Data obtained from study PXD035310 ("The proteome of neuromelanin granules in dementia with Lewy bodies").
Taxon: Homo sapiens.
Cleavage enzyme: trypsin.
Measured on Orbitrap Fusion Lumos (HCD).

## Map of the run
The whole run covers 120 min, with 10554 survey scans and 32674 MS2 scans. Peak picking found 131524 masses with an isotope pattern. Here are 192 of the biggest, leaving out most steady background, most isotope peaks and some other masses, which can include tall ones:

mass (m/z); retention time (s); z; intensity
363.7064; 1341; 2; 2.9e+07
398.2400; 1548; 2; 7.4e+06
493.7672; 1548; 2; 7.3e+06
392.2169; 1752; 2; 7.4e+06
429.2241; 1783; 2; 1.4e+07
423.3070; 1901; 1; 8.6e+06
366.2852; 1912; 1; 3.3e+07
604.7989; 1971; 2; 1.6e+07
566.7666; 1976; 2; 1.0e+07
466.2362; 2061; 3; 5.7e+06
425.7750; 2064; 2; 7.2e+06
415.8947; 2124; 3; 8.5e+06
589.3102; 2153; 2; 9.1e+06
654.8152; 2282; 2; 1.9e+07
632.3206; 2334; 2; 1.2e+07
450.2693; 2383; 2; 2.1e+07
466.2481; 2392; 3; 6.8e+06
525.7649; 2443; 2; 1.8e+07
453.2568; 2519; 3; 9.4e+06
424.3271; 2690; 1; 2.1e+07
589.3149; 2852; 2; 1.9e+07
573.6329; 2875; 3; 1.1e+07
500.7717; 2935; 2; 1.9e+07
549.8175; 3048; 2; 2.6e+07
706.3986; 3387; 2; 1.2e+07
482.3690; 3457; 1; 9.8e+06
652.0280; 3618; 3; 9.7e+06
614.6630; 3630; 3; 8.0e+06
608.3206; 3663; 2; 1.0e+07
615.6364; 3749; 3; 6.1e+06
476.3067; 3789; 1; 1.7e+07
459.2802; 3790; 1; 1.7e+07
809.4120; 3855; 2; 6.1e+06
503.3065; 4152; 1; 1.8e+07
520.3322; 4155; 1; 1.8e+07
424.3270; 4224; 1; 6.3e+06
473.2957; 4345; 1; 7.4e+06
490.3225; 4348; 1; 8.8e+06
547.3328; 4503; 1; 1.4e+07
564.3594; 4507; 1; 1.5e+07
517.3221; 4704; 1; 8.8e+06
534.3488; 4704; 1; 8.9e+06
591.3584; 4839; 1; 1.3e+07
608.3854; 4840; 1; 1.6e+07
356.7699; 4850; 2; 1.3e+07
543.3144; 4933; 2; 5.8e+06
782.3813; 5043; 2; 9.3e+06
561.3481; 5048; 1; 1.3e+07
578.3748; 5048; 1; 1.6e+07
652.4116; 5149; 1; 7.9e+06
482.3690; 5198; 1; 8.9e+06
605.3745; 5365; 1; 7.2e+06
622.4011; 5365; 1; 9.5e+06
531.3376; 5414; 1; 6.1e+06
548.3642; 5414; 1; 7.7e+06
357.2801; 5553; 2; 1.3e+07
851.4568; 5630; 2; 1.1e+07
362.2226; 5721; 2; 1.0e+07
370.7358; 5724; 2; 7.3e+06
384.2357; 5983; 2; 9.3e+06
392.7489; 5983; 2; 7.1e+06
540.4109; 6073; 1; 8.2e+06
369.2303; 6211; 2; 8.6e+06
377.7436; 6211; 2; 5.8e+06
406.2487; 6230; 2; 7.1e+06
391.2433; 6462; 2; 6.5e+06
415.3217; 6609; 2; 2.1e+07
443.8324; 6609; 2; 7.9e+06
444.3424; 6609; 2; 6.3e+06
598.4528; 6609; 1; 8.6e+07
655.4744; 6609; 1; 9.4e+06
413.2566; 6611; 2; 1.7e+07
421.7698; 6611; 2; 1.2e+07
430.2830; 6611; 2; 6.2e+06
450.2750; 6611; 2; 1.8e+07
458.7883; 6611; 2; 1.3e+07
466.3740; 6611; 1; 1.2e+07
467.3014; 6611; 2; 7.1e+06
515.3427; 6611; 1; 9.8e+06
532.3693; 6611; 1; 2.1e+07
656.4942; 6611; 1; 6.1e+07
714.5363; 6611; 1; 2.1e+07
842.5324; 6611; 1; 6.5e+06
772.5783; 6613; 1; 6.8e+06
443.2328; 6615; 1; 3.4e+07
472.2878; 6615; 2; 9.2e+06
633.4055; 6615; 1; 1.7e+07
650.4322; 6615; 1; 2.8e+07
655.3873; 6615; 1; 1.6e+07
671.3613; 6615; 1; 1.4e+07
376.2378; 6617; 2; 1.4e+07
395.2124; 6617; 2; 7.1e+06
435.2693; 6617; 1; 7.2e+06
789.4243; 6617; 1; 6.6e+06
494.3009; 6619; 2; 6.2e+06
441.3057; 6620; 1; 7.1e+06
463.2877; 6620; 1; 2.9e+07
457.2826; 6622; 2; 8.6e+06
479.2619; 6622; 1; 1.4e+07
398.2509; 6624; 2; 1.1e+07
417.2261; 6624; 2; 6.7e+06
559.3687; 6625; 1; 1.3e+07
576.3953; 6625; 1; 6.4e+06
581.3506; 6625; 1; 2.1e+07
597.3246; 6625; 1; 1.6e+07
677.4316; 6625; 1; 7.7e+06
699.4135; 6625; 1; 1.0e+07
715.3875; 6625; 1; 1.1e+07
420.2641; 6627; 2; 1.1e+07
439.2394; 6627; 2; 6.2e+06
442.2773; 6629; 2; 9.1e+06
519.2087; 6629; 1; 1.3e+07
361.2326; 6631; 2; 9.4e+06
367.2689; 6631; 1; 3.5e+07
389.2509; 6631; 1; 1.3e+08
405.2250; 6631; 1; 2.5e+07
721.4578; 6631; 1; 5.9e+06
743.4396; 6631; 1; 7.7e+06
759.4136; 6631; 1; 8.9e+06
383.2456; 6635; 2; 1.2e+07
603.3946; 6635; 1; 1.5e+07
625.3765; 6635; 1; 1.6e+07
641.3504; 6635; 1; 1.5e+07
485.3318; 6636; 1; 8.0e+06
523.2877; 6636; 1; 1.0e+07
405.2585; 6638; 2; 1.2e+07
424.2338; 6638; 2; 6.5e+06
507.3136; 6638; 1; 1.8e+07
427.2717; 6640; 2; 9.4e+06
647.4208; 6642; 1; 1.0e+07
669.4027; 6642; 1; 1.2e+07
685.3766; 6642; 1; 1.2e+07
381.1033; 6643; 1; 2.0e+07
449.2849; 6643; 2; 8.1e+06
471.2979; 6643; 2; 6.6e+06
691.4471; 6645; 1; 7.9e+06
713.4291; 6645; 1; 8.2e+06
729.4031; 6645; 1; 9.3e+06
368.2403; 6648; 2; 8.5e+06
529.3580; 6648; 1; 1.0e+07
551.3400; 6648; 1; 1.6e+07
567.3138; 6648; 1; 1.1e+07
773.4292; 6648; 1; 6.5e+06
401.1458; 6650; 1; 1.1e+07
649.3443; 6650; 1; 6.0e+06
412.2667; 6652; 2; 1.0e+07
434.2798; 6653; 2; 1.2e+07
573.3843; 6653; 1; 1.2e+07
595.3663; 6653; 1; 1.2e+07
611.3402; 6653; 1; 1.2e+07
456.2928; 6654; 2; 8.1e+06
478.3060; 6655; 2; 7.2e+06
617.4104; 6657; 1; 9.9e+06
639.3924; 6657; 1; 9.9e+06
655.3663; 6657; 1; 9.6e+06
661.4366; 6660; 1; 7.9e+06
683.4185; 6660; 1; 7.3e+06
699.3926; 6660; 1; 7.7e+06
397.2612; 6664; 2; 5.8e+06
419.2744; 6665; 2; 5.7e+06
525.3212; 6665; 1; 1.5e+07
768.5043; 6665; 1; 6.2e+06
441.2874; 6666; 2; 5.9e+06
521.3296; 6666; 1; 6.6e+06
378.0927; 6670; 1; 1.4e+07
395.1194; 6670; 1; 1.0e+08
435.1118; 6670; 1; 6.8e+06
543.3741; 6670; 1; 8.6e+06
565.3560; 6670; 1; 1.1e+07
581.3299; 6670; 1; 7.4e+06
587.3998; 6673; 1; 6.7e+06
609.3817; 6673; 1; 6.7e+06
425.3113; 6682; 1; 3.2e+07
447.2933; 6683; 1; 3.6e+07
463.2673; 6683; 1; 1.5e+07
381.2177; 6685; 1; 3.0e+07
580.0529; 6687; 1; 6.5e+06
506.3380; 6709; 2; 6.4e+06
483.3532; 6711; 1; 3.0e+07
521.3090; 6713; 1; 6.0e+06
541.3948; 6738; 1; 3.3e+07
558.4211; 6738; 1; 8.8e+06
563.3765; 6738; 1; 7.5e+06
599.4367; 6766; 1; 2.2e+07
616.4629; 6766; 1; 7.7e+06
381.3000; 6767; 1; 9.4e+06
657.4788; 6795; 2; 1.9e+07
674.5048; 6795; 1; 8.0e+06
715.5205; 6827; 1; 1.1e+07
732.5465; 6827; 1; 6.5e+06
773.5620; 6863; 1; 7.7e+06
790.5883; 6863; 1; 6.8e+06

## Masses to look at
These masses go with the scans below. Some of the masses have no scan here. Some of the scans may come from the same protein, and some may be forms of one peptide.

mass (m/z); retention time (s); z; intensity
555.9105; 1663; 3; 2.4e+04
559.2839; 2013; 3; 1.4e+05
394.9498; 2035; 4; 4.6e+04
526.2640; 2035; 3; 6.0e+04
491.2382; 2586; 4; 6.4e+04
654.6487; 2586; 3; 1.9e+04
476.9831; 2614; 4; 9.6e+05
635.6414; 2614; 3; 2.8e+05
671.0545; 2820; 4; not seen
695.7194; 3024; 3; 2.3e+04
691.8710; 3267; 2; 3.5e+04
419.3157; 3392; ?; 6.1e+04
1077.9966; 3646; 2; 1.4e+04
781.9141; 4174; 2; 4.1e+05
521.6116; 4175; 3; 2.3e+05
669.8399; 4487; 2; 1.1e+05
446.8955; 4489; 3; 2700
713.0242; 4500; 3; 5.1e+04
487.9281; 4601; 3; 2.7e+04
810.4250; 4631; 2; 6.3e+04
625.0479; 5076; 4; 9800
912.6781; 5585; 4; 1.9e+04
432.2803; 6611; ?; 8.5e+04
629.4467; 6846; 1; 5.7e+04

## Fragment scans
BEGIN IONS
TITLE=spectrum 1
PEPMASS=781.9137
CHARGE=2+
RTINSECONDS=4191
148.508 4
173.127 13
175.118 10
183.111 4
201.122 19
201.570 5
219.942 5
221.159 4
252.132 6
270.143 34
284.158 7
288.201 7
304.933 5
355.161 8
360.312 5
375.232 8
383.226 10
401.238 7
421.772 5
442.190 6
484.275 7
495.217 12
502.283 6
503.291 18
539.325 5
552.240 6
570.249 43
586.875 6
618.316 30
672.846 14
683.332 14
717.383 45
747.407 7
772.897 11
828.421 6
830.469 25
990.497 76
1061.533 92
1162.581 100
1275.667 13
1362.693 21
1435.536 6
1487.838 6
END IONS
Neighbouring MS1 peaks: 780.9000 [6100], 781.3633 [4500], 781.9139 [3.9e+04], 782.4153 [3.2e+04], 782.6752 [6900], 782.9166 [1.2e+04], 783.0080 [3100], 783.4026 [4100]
Labelled peaks: 175.118 y1+, 288.201 y2+, 375.232 y3+, 503.291 y4+, 618.316 y5+, 717.383 y6+, 830.469 y7+, 990.497 y8+, 1061.533 y9+, 1162.581 y10+, 1275.667 y11+, 1362.693 y12+, 201.122 b2+, 401.238 b4+, 502.283 b5+, 672.846 y12-H2O++, 183.111 b2-H2O+, 270.143 b3-H2O+, 383.226 b4-H2O+, 484.275 b5-H2O+, 828.421 b8-H2O+, 173.127 a2+, 772.897 p-H2O++
Call: VTSLTAC(+57.02)LVDQSLR (99%)
From: Thy-1 membrane glycoprotein (THY1, P04216)

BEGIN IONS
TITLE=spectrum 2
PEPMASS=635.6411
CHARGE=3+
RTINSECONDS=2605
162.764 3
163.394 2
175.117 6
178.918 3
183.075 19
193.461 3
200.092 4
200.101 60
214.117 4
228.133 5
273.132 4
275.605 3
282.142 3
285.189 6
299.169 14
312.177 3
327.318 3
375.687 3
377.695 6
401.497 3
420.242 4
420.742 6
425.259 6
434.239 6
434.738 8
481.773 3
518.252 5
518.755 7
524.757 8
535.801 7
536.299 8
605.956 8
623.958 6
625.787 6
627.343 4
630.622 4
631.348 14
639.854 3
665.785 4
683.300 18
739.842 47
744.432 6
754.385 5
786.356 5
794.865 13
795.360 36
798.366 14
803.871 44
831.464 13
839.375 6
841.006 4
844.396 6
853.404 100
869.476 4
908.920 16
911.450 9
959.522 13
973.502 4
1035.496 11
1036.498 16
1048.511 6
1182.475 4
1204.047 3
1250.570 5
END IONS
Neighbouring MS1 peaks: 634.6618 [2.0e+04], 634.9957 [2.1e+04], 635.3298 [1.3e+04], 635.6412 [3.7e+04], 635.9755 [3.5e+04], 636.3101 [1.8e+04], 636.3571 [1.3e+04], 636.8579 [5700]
Labelled peaks: 175.117 y1+, 312.177 y2+, 425.259 y3+, 798.366 y6+, 911.450 y7+, 1048.511 y8+, 524.757 y8++, 1250.570 y10+, 625.787 y10++, 683.300 y11++, 739.842 y12++, 803.871 y13++, 853.404 y14++, 200.101 b2+, 299.169 b3+, 794.865 y13-H2O++, 795.360 y13-NH3++, 844.396 y14-H2O++, 908.920 y15-NH3++, 183.075 b2-NH3+, 282.142 b3-NH3+, 839.375 b8-H2O+, 228.133 int(QV)
Call: AQVQLDSDHLEEDIHR (99%)
From: Neurofilament medium polypeptide (NEFM, P07197)
Probable co-eluting peptide: VGGVQSLGGTGALR (2+), giving 214.117 b3+, 631.348 y7+, 744.432 y8+, 831.464 y9+, 959.522 y10+

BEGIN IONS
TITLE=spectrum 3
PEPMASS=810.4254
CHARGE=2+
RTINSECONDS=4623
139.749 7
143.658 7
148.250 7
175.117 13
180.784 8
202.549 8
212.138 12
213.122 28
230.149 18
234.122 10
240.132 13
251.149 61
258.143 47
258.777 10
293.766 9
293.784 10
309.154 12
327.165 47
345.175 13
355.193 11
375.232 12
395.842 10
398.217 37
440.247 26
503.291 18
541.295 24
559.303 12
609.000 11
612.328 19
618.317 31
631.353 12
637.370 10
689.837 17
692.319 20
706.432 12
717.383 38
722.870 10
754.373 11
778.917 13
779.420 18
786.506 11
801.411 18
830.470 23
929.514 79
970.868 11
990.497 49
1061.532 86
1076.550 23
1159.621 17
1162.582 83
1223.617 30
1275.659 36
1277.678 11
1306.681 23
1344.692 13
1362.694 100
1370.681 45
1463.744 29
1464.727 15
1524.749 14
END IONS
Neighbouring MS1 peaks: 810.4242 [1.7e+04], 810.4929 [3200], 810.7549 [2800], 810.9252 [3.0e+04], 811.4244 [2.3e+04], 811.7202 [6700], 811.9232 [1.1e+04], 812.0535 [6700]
Against scan 1, this peptide measures about 57.02 Da heavier. Recurring here: scan 1's y5+, y6+, y7+, y8+, y9+, y10+, y11+ and y12+. Shifted by that mass: scan 1's b2+ to 258.143, b5+ to 559.303.
Labelled peaks: 175.117 y1+, 375.232 y3+, 503.291 y4+, 618.317 y5+, 717.383 y6+, 830.470 y7+, 990.497 y8+, 1061.532 y9+, 1162.582 y10+, 1275.659 y11+, 1362.694 y12+, 1463.744 y13+, 258.143 b2+, 345.175 b3+, 559.303 b5+, 1344.692 y12-H2O+, 240.132 b2-H2O+, 327.165 b3-H2O+, 440.247 b4-H2O+, 541.295 b5-H2O+, 612.328 b6-H2O+, 230.149 a2+, 801.411 p-H2O++
Call: (+57.02)-VTSLTAC(+57.02)LVDQSLR (85%); another sequence or form (15%)
From: Thy-1 membrane glycoprotein (THY1, P04216)

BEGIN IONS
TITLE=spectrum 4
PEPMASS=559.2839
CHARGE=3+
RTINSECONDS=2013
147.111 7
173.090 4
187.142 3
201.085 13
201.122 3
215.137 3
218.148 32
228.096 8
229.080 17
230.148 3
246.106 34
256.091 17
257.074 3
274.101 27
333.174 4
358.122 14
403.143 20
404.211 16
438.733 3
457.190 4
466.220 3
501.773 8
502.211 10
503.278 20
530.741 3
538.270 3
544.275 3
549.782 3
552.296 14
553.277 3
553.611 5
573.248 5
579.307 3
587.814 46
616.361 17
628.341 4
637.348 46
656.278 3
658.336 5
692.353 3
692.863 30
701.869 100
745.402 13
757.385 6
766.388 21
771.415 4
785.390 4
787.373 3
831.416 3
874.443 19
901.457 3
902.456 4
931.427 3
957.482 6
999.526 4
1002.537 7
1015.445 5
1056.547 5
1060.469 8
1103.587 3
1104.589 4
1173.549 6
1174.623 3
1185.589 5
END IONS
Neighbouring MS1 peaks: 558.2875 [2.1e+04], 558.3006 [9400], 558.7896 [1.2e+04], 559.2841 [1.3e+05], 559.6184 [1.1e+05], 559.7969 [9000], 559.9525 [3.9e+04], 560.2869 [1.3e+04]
Labelled peaks: 147.111 y1+, 218.148 y2+, 333.174 y3+, 404.211 y4+, 503.278 y5+, 616.361 y6+, 745.402 y7+, 874.443 y8+, 1002.537 y9+, 501.773 y9++, 1103.587 y10+, 552.296 y10++, 1174.623 y11+, 587.814 y11++, 637.348 y12++, 701.869 y13++, 766.388 y14++, 274.101 b2+, 403.143 b3+, 502.211 b4+, 573.248 b5+, 931.427 b8+, 466.220 b8++, 1060.469 b9+, 530.741 b9++, 1173.549 b10+, 201.122 y2-NH3+, 628.341 y12-H2O++, 692.863 y13-H2O++, 757.385 y14-H2O++, 256.091 b2-H2O+, 656.278 b6-H2O+, 246.106 a2+, 553.277 p-H2O+++, 173.090 int(AT), 230.148 int(TK), 553.611 p-H2O+++ M+1, 1104.589 y10+ M+1
Call: (+57.02)-SEEVATKEELVADAK (80%); another sequence or form (20%)
From: Neurofilament medium polypeptide (NEFM, P07197), if the peptide is right

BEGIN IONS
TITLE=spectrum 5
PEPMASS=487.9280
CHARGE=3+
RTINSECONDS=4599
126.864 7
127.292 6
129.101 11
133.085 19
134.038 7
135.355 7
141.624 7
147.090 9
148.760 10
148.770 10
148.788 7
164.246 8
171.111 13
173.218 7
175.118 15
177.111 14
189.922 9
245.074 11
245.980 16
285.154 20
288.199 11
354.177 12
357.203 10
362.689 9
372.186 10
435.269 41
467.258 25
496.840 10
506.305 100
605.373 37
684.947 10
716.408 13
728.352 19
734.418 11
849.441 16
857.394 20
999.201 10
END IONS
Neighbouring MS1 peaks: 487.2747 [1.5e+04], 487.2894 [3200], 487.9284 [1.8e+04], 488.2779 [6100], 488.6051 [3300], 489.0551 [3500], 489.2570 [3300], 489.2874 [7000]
Labelled peaks: 175.118 y1+, 288.199 y2+, 435.269 y3+, 506.305 y4+, 605.373 y5+, 734.418 y6+, 849.441 y7+, 285.154 b2+, 372.186 b3+, 728.352 b6+, 857.394 b7+, 716.408 y6-H2O+, 354.177 b3-H2O+, 467.258 b4-H2O+, 129.101 a1+, 171.111 int(VA), 245.074 int(DE)
Call: (+57.02)-VQSLQDEVAFLR (75%); another sequence or form (25%)
From: Neurofilament medium polypeptide (NEFM, P07197), if the peptide is right

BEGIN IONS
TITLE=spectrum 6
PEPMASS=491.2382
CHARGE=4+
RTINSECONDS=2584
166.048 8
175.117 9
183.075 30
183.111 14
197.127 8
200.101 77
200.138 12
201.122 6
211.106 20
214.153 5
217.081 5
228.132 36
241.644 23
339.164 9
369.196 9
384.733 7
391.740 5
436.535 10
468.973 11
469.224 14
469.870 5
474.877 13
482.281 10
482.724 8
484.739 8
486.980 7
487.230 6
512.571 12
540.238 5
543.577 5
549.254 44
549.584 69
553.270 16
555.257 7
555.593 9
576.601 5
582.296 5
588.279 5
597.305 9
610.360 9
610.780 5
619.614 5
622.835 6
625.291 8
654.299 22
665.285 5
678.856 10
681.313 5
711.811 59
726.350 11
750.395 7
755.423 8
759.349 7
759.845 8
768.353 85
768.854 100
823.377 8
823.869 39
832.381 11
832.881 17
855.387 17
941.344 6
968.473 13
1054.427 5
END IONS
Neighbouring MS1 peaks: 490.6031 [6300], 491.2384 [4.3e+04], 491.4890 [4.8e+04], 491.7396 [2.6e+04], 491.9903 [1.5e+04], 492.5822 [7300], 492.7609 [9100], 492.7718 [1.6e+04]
Compared with scan 2, this peptide measures about 57.02 Da heavier. Shared peaks include that scan's b2+ and y1+. Shifted by that mass, divided by the ion's charge: scan 2's y2+ to 369.196, y3+ to 482.281, y6+ to 855.387, y7+ to 968.473, y8++ to 553.270.
Labelled peaks: 175.117 y1+, 369.196 y2+, 482.281 y3+, 241.644 y3++, 597.305 y4+, 726.350 y5+, 855.387 y6+, 968.473 y7+, 484.739 y7++, 553.270 y8++, 610.780 y9++, 654.299 y10++, 436.535 y10+++, 711.811 y11++, 474.877 y11+++, 768.353 y12++, 512.571 y12+++, 832.381 y13++, 555.257 y13+++, 588.279 y14+++, 200.101 b2+, 759.349 y12-H2O++, 759.845 y12-NH3++, 823.377 y13-H2O++, 823.869 y13-NH3++, 183.075 b2-NH3+, 486.980 p-NH3++++, 200.138 int(QV-CO), 228.132 int(QV), 487.230 p-NH3++++ M+1, 555.593 y13+++ M+1, 768.854 y12++ M+1, 832.881 y13++ M+1
Call: AQVQLDSDHLEEDIH(+57.02)R (90%)
From: Neurofilament medium polypeptide (NEFM, P07197)

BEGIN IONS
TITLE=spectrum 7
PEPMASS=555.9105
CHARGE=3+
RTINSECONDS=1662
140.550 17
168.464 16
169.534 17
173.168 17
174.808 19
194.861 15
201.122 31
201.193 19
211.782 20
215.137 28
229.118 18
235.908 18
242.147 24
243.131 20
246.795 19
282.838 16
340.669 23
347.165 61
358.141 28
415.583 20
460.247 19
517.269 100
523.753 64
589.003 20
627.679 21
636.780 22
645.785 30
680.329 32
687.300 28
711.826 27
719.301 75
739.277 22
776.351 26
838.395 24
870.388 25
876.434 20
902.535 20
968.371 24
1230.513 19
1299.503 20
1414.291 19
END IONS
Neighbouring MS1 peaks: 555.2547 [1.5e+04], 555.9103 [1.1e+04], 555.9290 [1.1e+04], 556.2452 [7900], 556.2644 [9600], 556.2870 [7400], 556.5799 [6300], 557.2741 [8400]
Labelled peaks: 347.165 y3+, 460.247 y4+, 517.269 y5+, 680.329 y6+, 340.669 y6++, 838.395 y8+, 523.753 y10++, 645.785 y12++, 719.301 y13++, 229.118 b2+, 636.780 y12-H2O++, 687.300 y13-CH4SO++, 358.141 b3-H2O+, 968.371 b9-H2O+, 201.122 a2+
Call: EVM(+15.99)EDHAGTYGLGDR (99%)
From: Microtubule-associated protein tau (MAPT, P10636)

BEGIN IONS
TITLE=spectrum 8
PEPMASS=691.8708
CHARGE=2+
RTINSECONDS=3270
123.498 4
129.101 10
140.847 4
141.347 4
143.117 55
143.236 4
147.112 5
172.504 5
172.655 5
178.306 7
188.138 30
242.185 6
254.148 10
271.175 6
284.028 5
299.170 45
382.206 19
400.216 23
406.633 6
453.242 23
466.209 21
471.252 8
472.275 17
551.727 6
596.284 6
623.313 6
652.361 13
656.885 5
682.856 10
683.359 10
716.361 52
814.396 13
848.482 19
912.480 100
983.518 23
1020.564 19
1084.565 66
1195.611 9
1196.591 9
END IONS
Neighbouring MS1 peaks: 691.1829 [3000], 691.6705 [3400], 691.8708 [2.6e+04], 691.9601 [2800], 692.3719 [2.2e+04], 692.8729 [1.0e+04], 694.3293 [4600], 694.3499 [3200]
Labelled peaks: 147.112 y1+, 472.275 y4+, 716.361 y6+, 912.480 y8+, 983.518 y9+, 1084.565 y10+, 299.170 b2+, 400.216 b3+, 471.252 b4+, 129.101 y1-H2O+, 242.185 y2-H2O+, 652.361 y6-CH4SO+, 848.482 y8-CH4SO+, 1020.564 y10-CH4SO+, 382.206 b3-H2O+, 453.242 b4-H2O+, 143.117 a1+, 271.175 a2+, 682.856 p-H2O++, 683.359 p-NH3++
Call: (+57.02)-LQTAPVPM(+15.99)PDLK (65%); (+57.02)-LQTAPVP(+15.99)MPDLK (5%); another sequence or form (30%)
Positional isomers that this scan does not fully resolve.
From: Microtubule-associated protein tau (MAPT, P10636), if the peptide is right

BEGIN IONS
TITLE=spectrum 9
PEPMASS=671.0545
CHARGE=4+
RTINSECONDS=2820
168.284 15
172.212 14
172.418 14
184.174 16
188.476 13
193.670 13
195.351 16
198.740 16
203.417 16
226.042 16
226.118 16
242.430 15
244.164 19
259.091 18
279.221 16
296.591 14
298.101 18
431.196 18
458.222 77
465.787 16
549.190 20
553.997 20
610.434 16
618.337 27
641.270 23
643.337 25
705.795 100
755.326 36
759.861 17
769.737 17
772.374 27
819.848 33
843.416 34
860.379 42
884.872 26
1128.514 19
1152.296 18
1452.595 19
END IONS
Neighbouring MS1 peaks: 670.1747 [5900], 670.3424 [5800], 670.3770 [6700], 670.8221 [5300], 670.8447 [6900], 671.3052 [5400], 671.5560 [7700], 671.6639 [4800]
Labelled peaks: none
Call: unassigned

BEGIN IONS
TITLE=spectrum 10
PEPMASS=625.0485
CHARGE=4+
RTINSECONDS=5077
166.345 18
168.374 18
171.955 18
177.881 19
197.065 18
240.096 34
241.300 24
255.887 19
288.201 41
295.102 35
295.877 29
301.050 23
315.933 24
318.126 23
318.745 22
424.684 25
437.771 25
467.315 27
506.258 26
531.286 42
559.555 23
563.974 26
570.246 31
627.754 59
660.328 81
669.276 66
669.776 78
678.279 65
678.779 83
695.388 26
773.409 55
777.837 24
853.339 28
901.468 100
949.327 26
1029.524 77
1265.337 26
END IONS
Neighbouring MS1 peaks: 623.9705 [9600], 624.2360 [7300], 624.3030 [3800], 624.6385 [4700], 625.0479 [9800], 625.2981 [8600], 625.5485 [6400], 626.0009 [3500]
Labelled peaks: 288.201 y2+, 531.286 y4+, 660.328 y5+, 773.409 y6+, 901.468 y7+, 1029.524 y8+, 424.684 b7++, 570.246 b9++, 627.754 b10++, 678.279 b11++, 506.258 y8-H2O++, 669.276 b11-H2O++, 669.776 b11-H2O++ M+1, 678.779 b11++ M+1
Call: (+57.02)-HNHDLSSYQDTIQQLENELR (20%); H(+57.02)NHDLSSYQDTIQQLENELR (20%); HNH(+57.02)DLSSYQDTIQQLENELR (15%); HNHD(+57.02)LSSYQDTIQQLENELR (5%); another sequence or form (40%)
Positional isomers that this scan does not fully resolve.
From: Neurofilament medium polypeptide (NEFM, P07197), if the peptide is right

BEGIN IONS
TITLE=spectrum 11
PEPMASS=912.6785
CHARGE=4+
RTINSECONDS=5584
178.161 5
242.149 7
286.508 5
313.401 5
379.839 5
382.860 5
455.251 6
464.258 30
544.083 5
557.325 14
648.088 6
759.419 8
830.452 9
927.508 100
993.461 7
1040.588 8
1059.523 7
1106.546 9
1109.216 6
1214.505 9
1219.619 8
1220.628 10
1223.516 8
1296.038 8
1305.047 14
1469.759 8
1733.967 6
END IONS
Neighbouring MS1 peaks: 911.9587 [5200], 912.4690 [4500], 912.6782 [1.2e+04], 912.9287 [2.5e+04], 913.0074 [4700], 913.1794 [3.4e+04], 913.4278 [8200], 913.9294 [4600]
Labelled peaks: 557.325 y5+, 759.419 y7+, 830.452 y8+, 927.508 y9+, 464.258 y9++, 1040.588 y10+, 993.461 b10+, 1106.546 b11+, 1219.619 b12+, 455.251 y9-H2O++, 1214.505 b24-NH3++, 1296.038 b25-NH3++, 1220.628 b12+ M+1
Call: GHDLSPLASDILTNTSGSM(+15.99)DEGDDYLPATTPALEK (60%); another sequence or form (40%)
From: Microtubule-associated protein 2 (MAP2, P11137), if the peptide is right

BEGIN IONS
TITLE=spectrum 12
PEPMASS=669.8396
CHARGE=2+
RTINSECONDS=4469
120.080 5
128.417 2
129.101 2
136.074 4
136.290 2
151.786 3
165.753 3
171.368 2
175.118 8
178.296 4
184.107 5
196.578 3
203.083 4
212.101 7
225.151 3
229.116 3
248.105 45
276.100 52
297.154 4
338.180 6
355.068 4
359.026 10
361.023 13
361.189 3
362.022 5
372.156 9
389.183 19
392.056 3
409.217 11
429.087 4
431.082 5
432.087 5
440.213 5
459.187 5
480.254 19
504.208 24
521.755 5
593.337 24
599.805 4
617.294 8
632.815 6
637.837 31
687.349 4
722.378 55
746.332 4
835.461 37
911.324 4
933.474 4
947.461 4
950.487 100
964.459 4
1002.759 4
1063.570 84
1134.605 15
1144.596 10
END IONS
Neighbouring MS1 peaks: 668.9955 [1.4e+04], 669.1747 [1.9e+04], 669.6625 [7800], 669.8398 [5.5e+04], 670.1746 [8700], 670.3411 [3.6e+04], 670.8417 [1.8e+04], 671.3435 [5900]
Labelled peaks: 175.118 y1+, 338.180 y2+, 409.217 y3+, 480.254 y4+, 593.337 y5+, 722.378 y6+, 835.461 y7+, 950.487 y8+, 1063.570 y9+, 1134.605 y10+, 276.100 b2+, 389.183 b3+, 504.208 b4+, 617.294 b5+, 746.332 b6+, 212.101 b2-CH4SO+, 440.213 b4-CH4SO+, 248.105 a2+, 361.189 a3+, 637.837 p-CH4SO++, 229.116 int(LD), 136.074 imm. Y
Call: (+57.02)-M(+15.99)ALDIEIAAYR (90%)
From: Neurofilament medium polypeptide (NEFM, P07197) (or a close relative)

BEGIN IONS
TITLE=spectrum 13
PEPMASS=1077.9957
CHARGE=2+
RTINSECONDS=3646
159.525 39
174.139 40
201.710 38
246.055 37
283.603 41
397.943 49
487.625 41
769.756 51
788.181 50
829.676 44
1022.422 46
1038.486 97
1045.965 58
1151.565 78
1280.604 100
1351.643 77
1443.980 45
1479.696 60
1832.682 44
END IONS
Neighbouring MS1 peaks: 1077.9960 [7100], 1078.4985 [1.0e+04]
Labelled peaks: 1038.486 y9+, 1151.565 y10+, 1280.604 y11+, 1351.643 y12+, 1479.696 y13+
Call: ATGEESTQAEISC(+57.02)ESPFLAK (90%)
From: Microtubule-associated protein 2 (MAP2, P11137)

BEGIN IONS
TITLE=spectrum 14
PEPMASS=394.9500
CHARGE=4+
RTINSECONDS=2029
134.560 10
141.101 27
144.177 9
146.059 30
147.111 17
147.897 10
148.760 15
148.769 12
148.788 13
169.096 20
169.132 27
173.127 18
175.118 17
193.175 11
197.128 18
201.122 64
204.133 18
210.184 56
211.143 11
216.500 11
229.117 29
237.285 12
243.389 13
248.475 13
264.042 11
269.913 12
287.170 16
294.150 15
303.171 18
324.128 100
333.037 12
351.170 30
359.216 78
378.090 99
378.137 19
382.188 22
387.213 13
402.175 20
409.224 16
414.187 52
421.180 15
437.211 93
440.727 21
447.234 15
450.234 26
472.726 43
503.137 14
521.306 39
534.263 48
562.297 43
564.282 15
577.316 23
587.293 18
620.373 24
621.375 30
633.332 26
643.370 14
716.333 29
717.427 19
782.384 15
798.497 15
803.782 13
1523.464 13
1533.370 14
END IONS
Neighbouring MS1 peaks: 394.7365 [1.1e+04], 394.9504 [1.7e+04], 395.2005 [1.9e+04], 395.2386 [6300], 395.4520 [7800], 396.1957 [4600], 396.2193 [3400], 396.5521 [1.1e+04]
Labelled peaks: 147.111 y1+, 204.133 y2+, 351.170 y3+, 450.234 y4+, 587.293 y5+, 294.150 y5++, 716.333 y6+, 472.726 y8++, 324.128 b3+, 437.211 b4+, 534.263 b5+, 633.332 b6+, 287.170 y3-CH4SO+, 414.187 y7-H2O++, 440.727 y8-CH4SO++
Call: DAHIPVVEEHVM(+15.99)GK (99%)
From: Microtubule-associated protein 2 (MAP2, P11137)

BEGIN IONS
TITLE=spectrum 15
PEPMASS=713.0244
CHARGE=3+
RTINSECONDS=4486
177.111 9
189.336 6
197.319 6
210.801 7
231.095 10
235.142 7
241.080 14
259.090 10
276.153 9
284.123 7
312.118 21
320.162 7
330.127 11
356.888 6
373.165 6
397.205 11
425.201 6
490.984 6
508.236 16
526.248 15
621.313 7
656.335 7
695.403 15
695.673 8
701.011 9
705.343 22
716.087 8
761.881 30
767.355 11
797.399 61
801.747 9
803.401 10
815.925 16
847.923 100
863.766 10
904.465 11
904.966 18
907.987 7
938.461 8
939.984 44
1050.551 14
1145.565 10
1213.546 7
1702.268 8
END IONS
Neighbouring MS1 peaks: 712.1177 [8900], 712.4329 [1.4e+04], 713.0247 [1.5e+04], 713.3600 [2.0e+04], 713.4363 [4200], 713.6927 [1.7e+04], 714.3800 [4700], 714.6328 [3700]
Labelled peaks: 276.153 y2+, 767.355 y6+, 1050.551 y9+, 705.343 y12++, 761.881 y13++, 797.399 y14++, 847.923 y15++, 904.465 y16++, 939.984 y17++, 259.090 b2+, 330.127 b3+, 815.925 y15-CH4SO++, 907.987 y17-CH4SO++, 241.080 b2-H2O+, 312.118 b3-H2O+, 425.201 b4-H2O+, 526.248 b5-H2O+, 231.095 a2+, 904.966 y16++ M+1
Call: EEALTAITEELAVSM(+15.99)KEEK (99%)
From: Neurofilament medium polypeptide (NEFM, P07197)

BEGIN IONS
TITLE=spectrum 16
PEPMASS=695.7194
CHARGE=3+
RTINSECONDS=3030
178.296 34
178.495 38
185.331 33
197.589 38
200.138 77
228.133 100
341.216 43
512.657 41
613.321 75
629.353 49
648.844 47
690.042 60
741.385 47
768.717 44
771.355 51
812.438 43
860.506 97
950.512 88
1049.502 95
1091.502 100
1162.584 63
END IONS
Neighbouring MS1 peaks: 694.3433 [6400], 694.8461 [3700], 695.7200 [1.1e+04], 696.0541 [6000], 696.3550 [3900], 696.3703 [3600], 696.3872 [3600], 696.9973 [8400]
Labelled peaks: 860.506 y8+, 950.512 y18++, 613.321 b11++, 648.844 b12++, 812.438 b15++, 690.042 p-NH3+++
Call: (+57.02)-KAESPVKEEAVAEVVTITK (20%); K(+57.02)AESPVKEEAVAEVVTITK (15%); another sequence or form (65%)
Positional isomers that this scan does not fully resolve.
From: Neurofilament medium polypeptide (NEFM, P07197), if the peptide is right

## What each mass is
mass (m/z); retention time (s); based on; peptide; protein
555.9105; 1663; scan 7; EVM(+15.99)EDHAGTYGLGDR; MAPT
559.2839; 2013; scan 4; (+57.02)-SEEVATKEELVADAK (uncertain); NEFM, if the peptide is right
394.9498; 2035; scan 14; DAHIPVVEEHVM(+15.99)GK; MAP2
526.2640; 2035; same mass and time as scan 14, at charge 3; DAHIPVVEEHVM(+15.99)GK; MAP2
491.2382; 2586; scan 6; AQVQLDSDHLEEDIH(+57.02)R; NEFM
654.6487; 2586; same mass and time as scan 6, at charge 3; AQVQLDSDHLEEDIH(+57.02)R; NEFM
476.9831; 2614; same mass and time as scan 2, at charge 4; AQVQLDSDHLEEDIHR; NEFM
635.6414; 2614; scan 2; AQVQLDSDHLEEDIHR; NEFM
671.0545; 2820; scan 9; not assigned; -
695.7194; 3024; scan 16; (+57.02)-KAESPVKEEAVAEVVTITK (only a guess); NEFM, if the peptide is right
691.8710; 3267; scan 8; (+57.02)-LQTAPVPM(+15.99)PDLK (uncertain); MAPT, if the peptide is right
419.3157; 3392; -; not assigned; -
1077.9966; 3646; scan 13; ATGEESTQAEISC(+57.02)ESPFLAK; MAP2
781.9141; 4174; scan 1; VTSLTAC(+57.02)LVDQSLR; THY1
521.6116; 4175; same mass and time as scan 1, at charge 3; VTSLTAC(+57.02)LVDQSLR; THY1
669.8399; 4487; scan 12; (+57.02)-M(+15.99)ALDIEIAAYR; NEFM (or a close relative)
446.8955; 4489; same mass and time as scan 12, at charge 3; (+57.02)-M(+15.99)ALDIEIAAYR; NEFM (or a close relative)
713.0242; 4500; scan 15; EEALTAITEELAVSM(+15.99)KEEK; NEFM
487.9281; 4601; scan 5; (+57.02)-VQSLQDEVAFLR (uncertain); NEFM, if the peptide is right
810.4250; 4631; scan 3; (+57.02)-VTSLTAC(+57.02)LVDQSLR; THY1
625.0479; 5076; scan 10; (+57.02)-HNHDLSSYQDTIQQLENELR (only a guess); NEFM, if the peptide is right
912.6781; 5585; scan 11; GHDLSPLASDILTNTSGSM(+15.99)DEGDDYLPATTPALEK (uncertain); MAP2, if the peptide is right
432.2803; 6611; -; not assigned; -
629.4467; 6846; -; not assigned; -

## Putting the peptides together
- Scans 2, 6, 12 and 15: 3 peptides of Neurofilament medium polypeptide (NEFM, P07197). These scans cover residues 169-184, 392-402 and 470-488 of its 916 residues. 1 of the peptides could also come from a close relative. Scans 4, 5, 10 and 16 may belong here too.
- Scans 13 and 14: 2 peptides of Microtubule-associated protein 2 (MAP2, P11137). These scans cover residues 393-406 and 774-793 of its 1827 residues. Scan 11 may belong here too.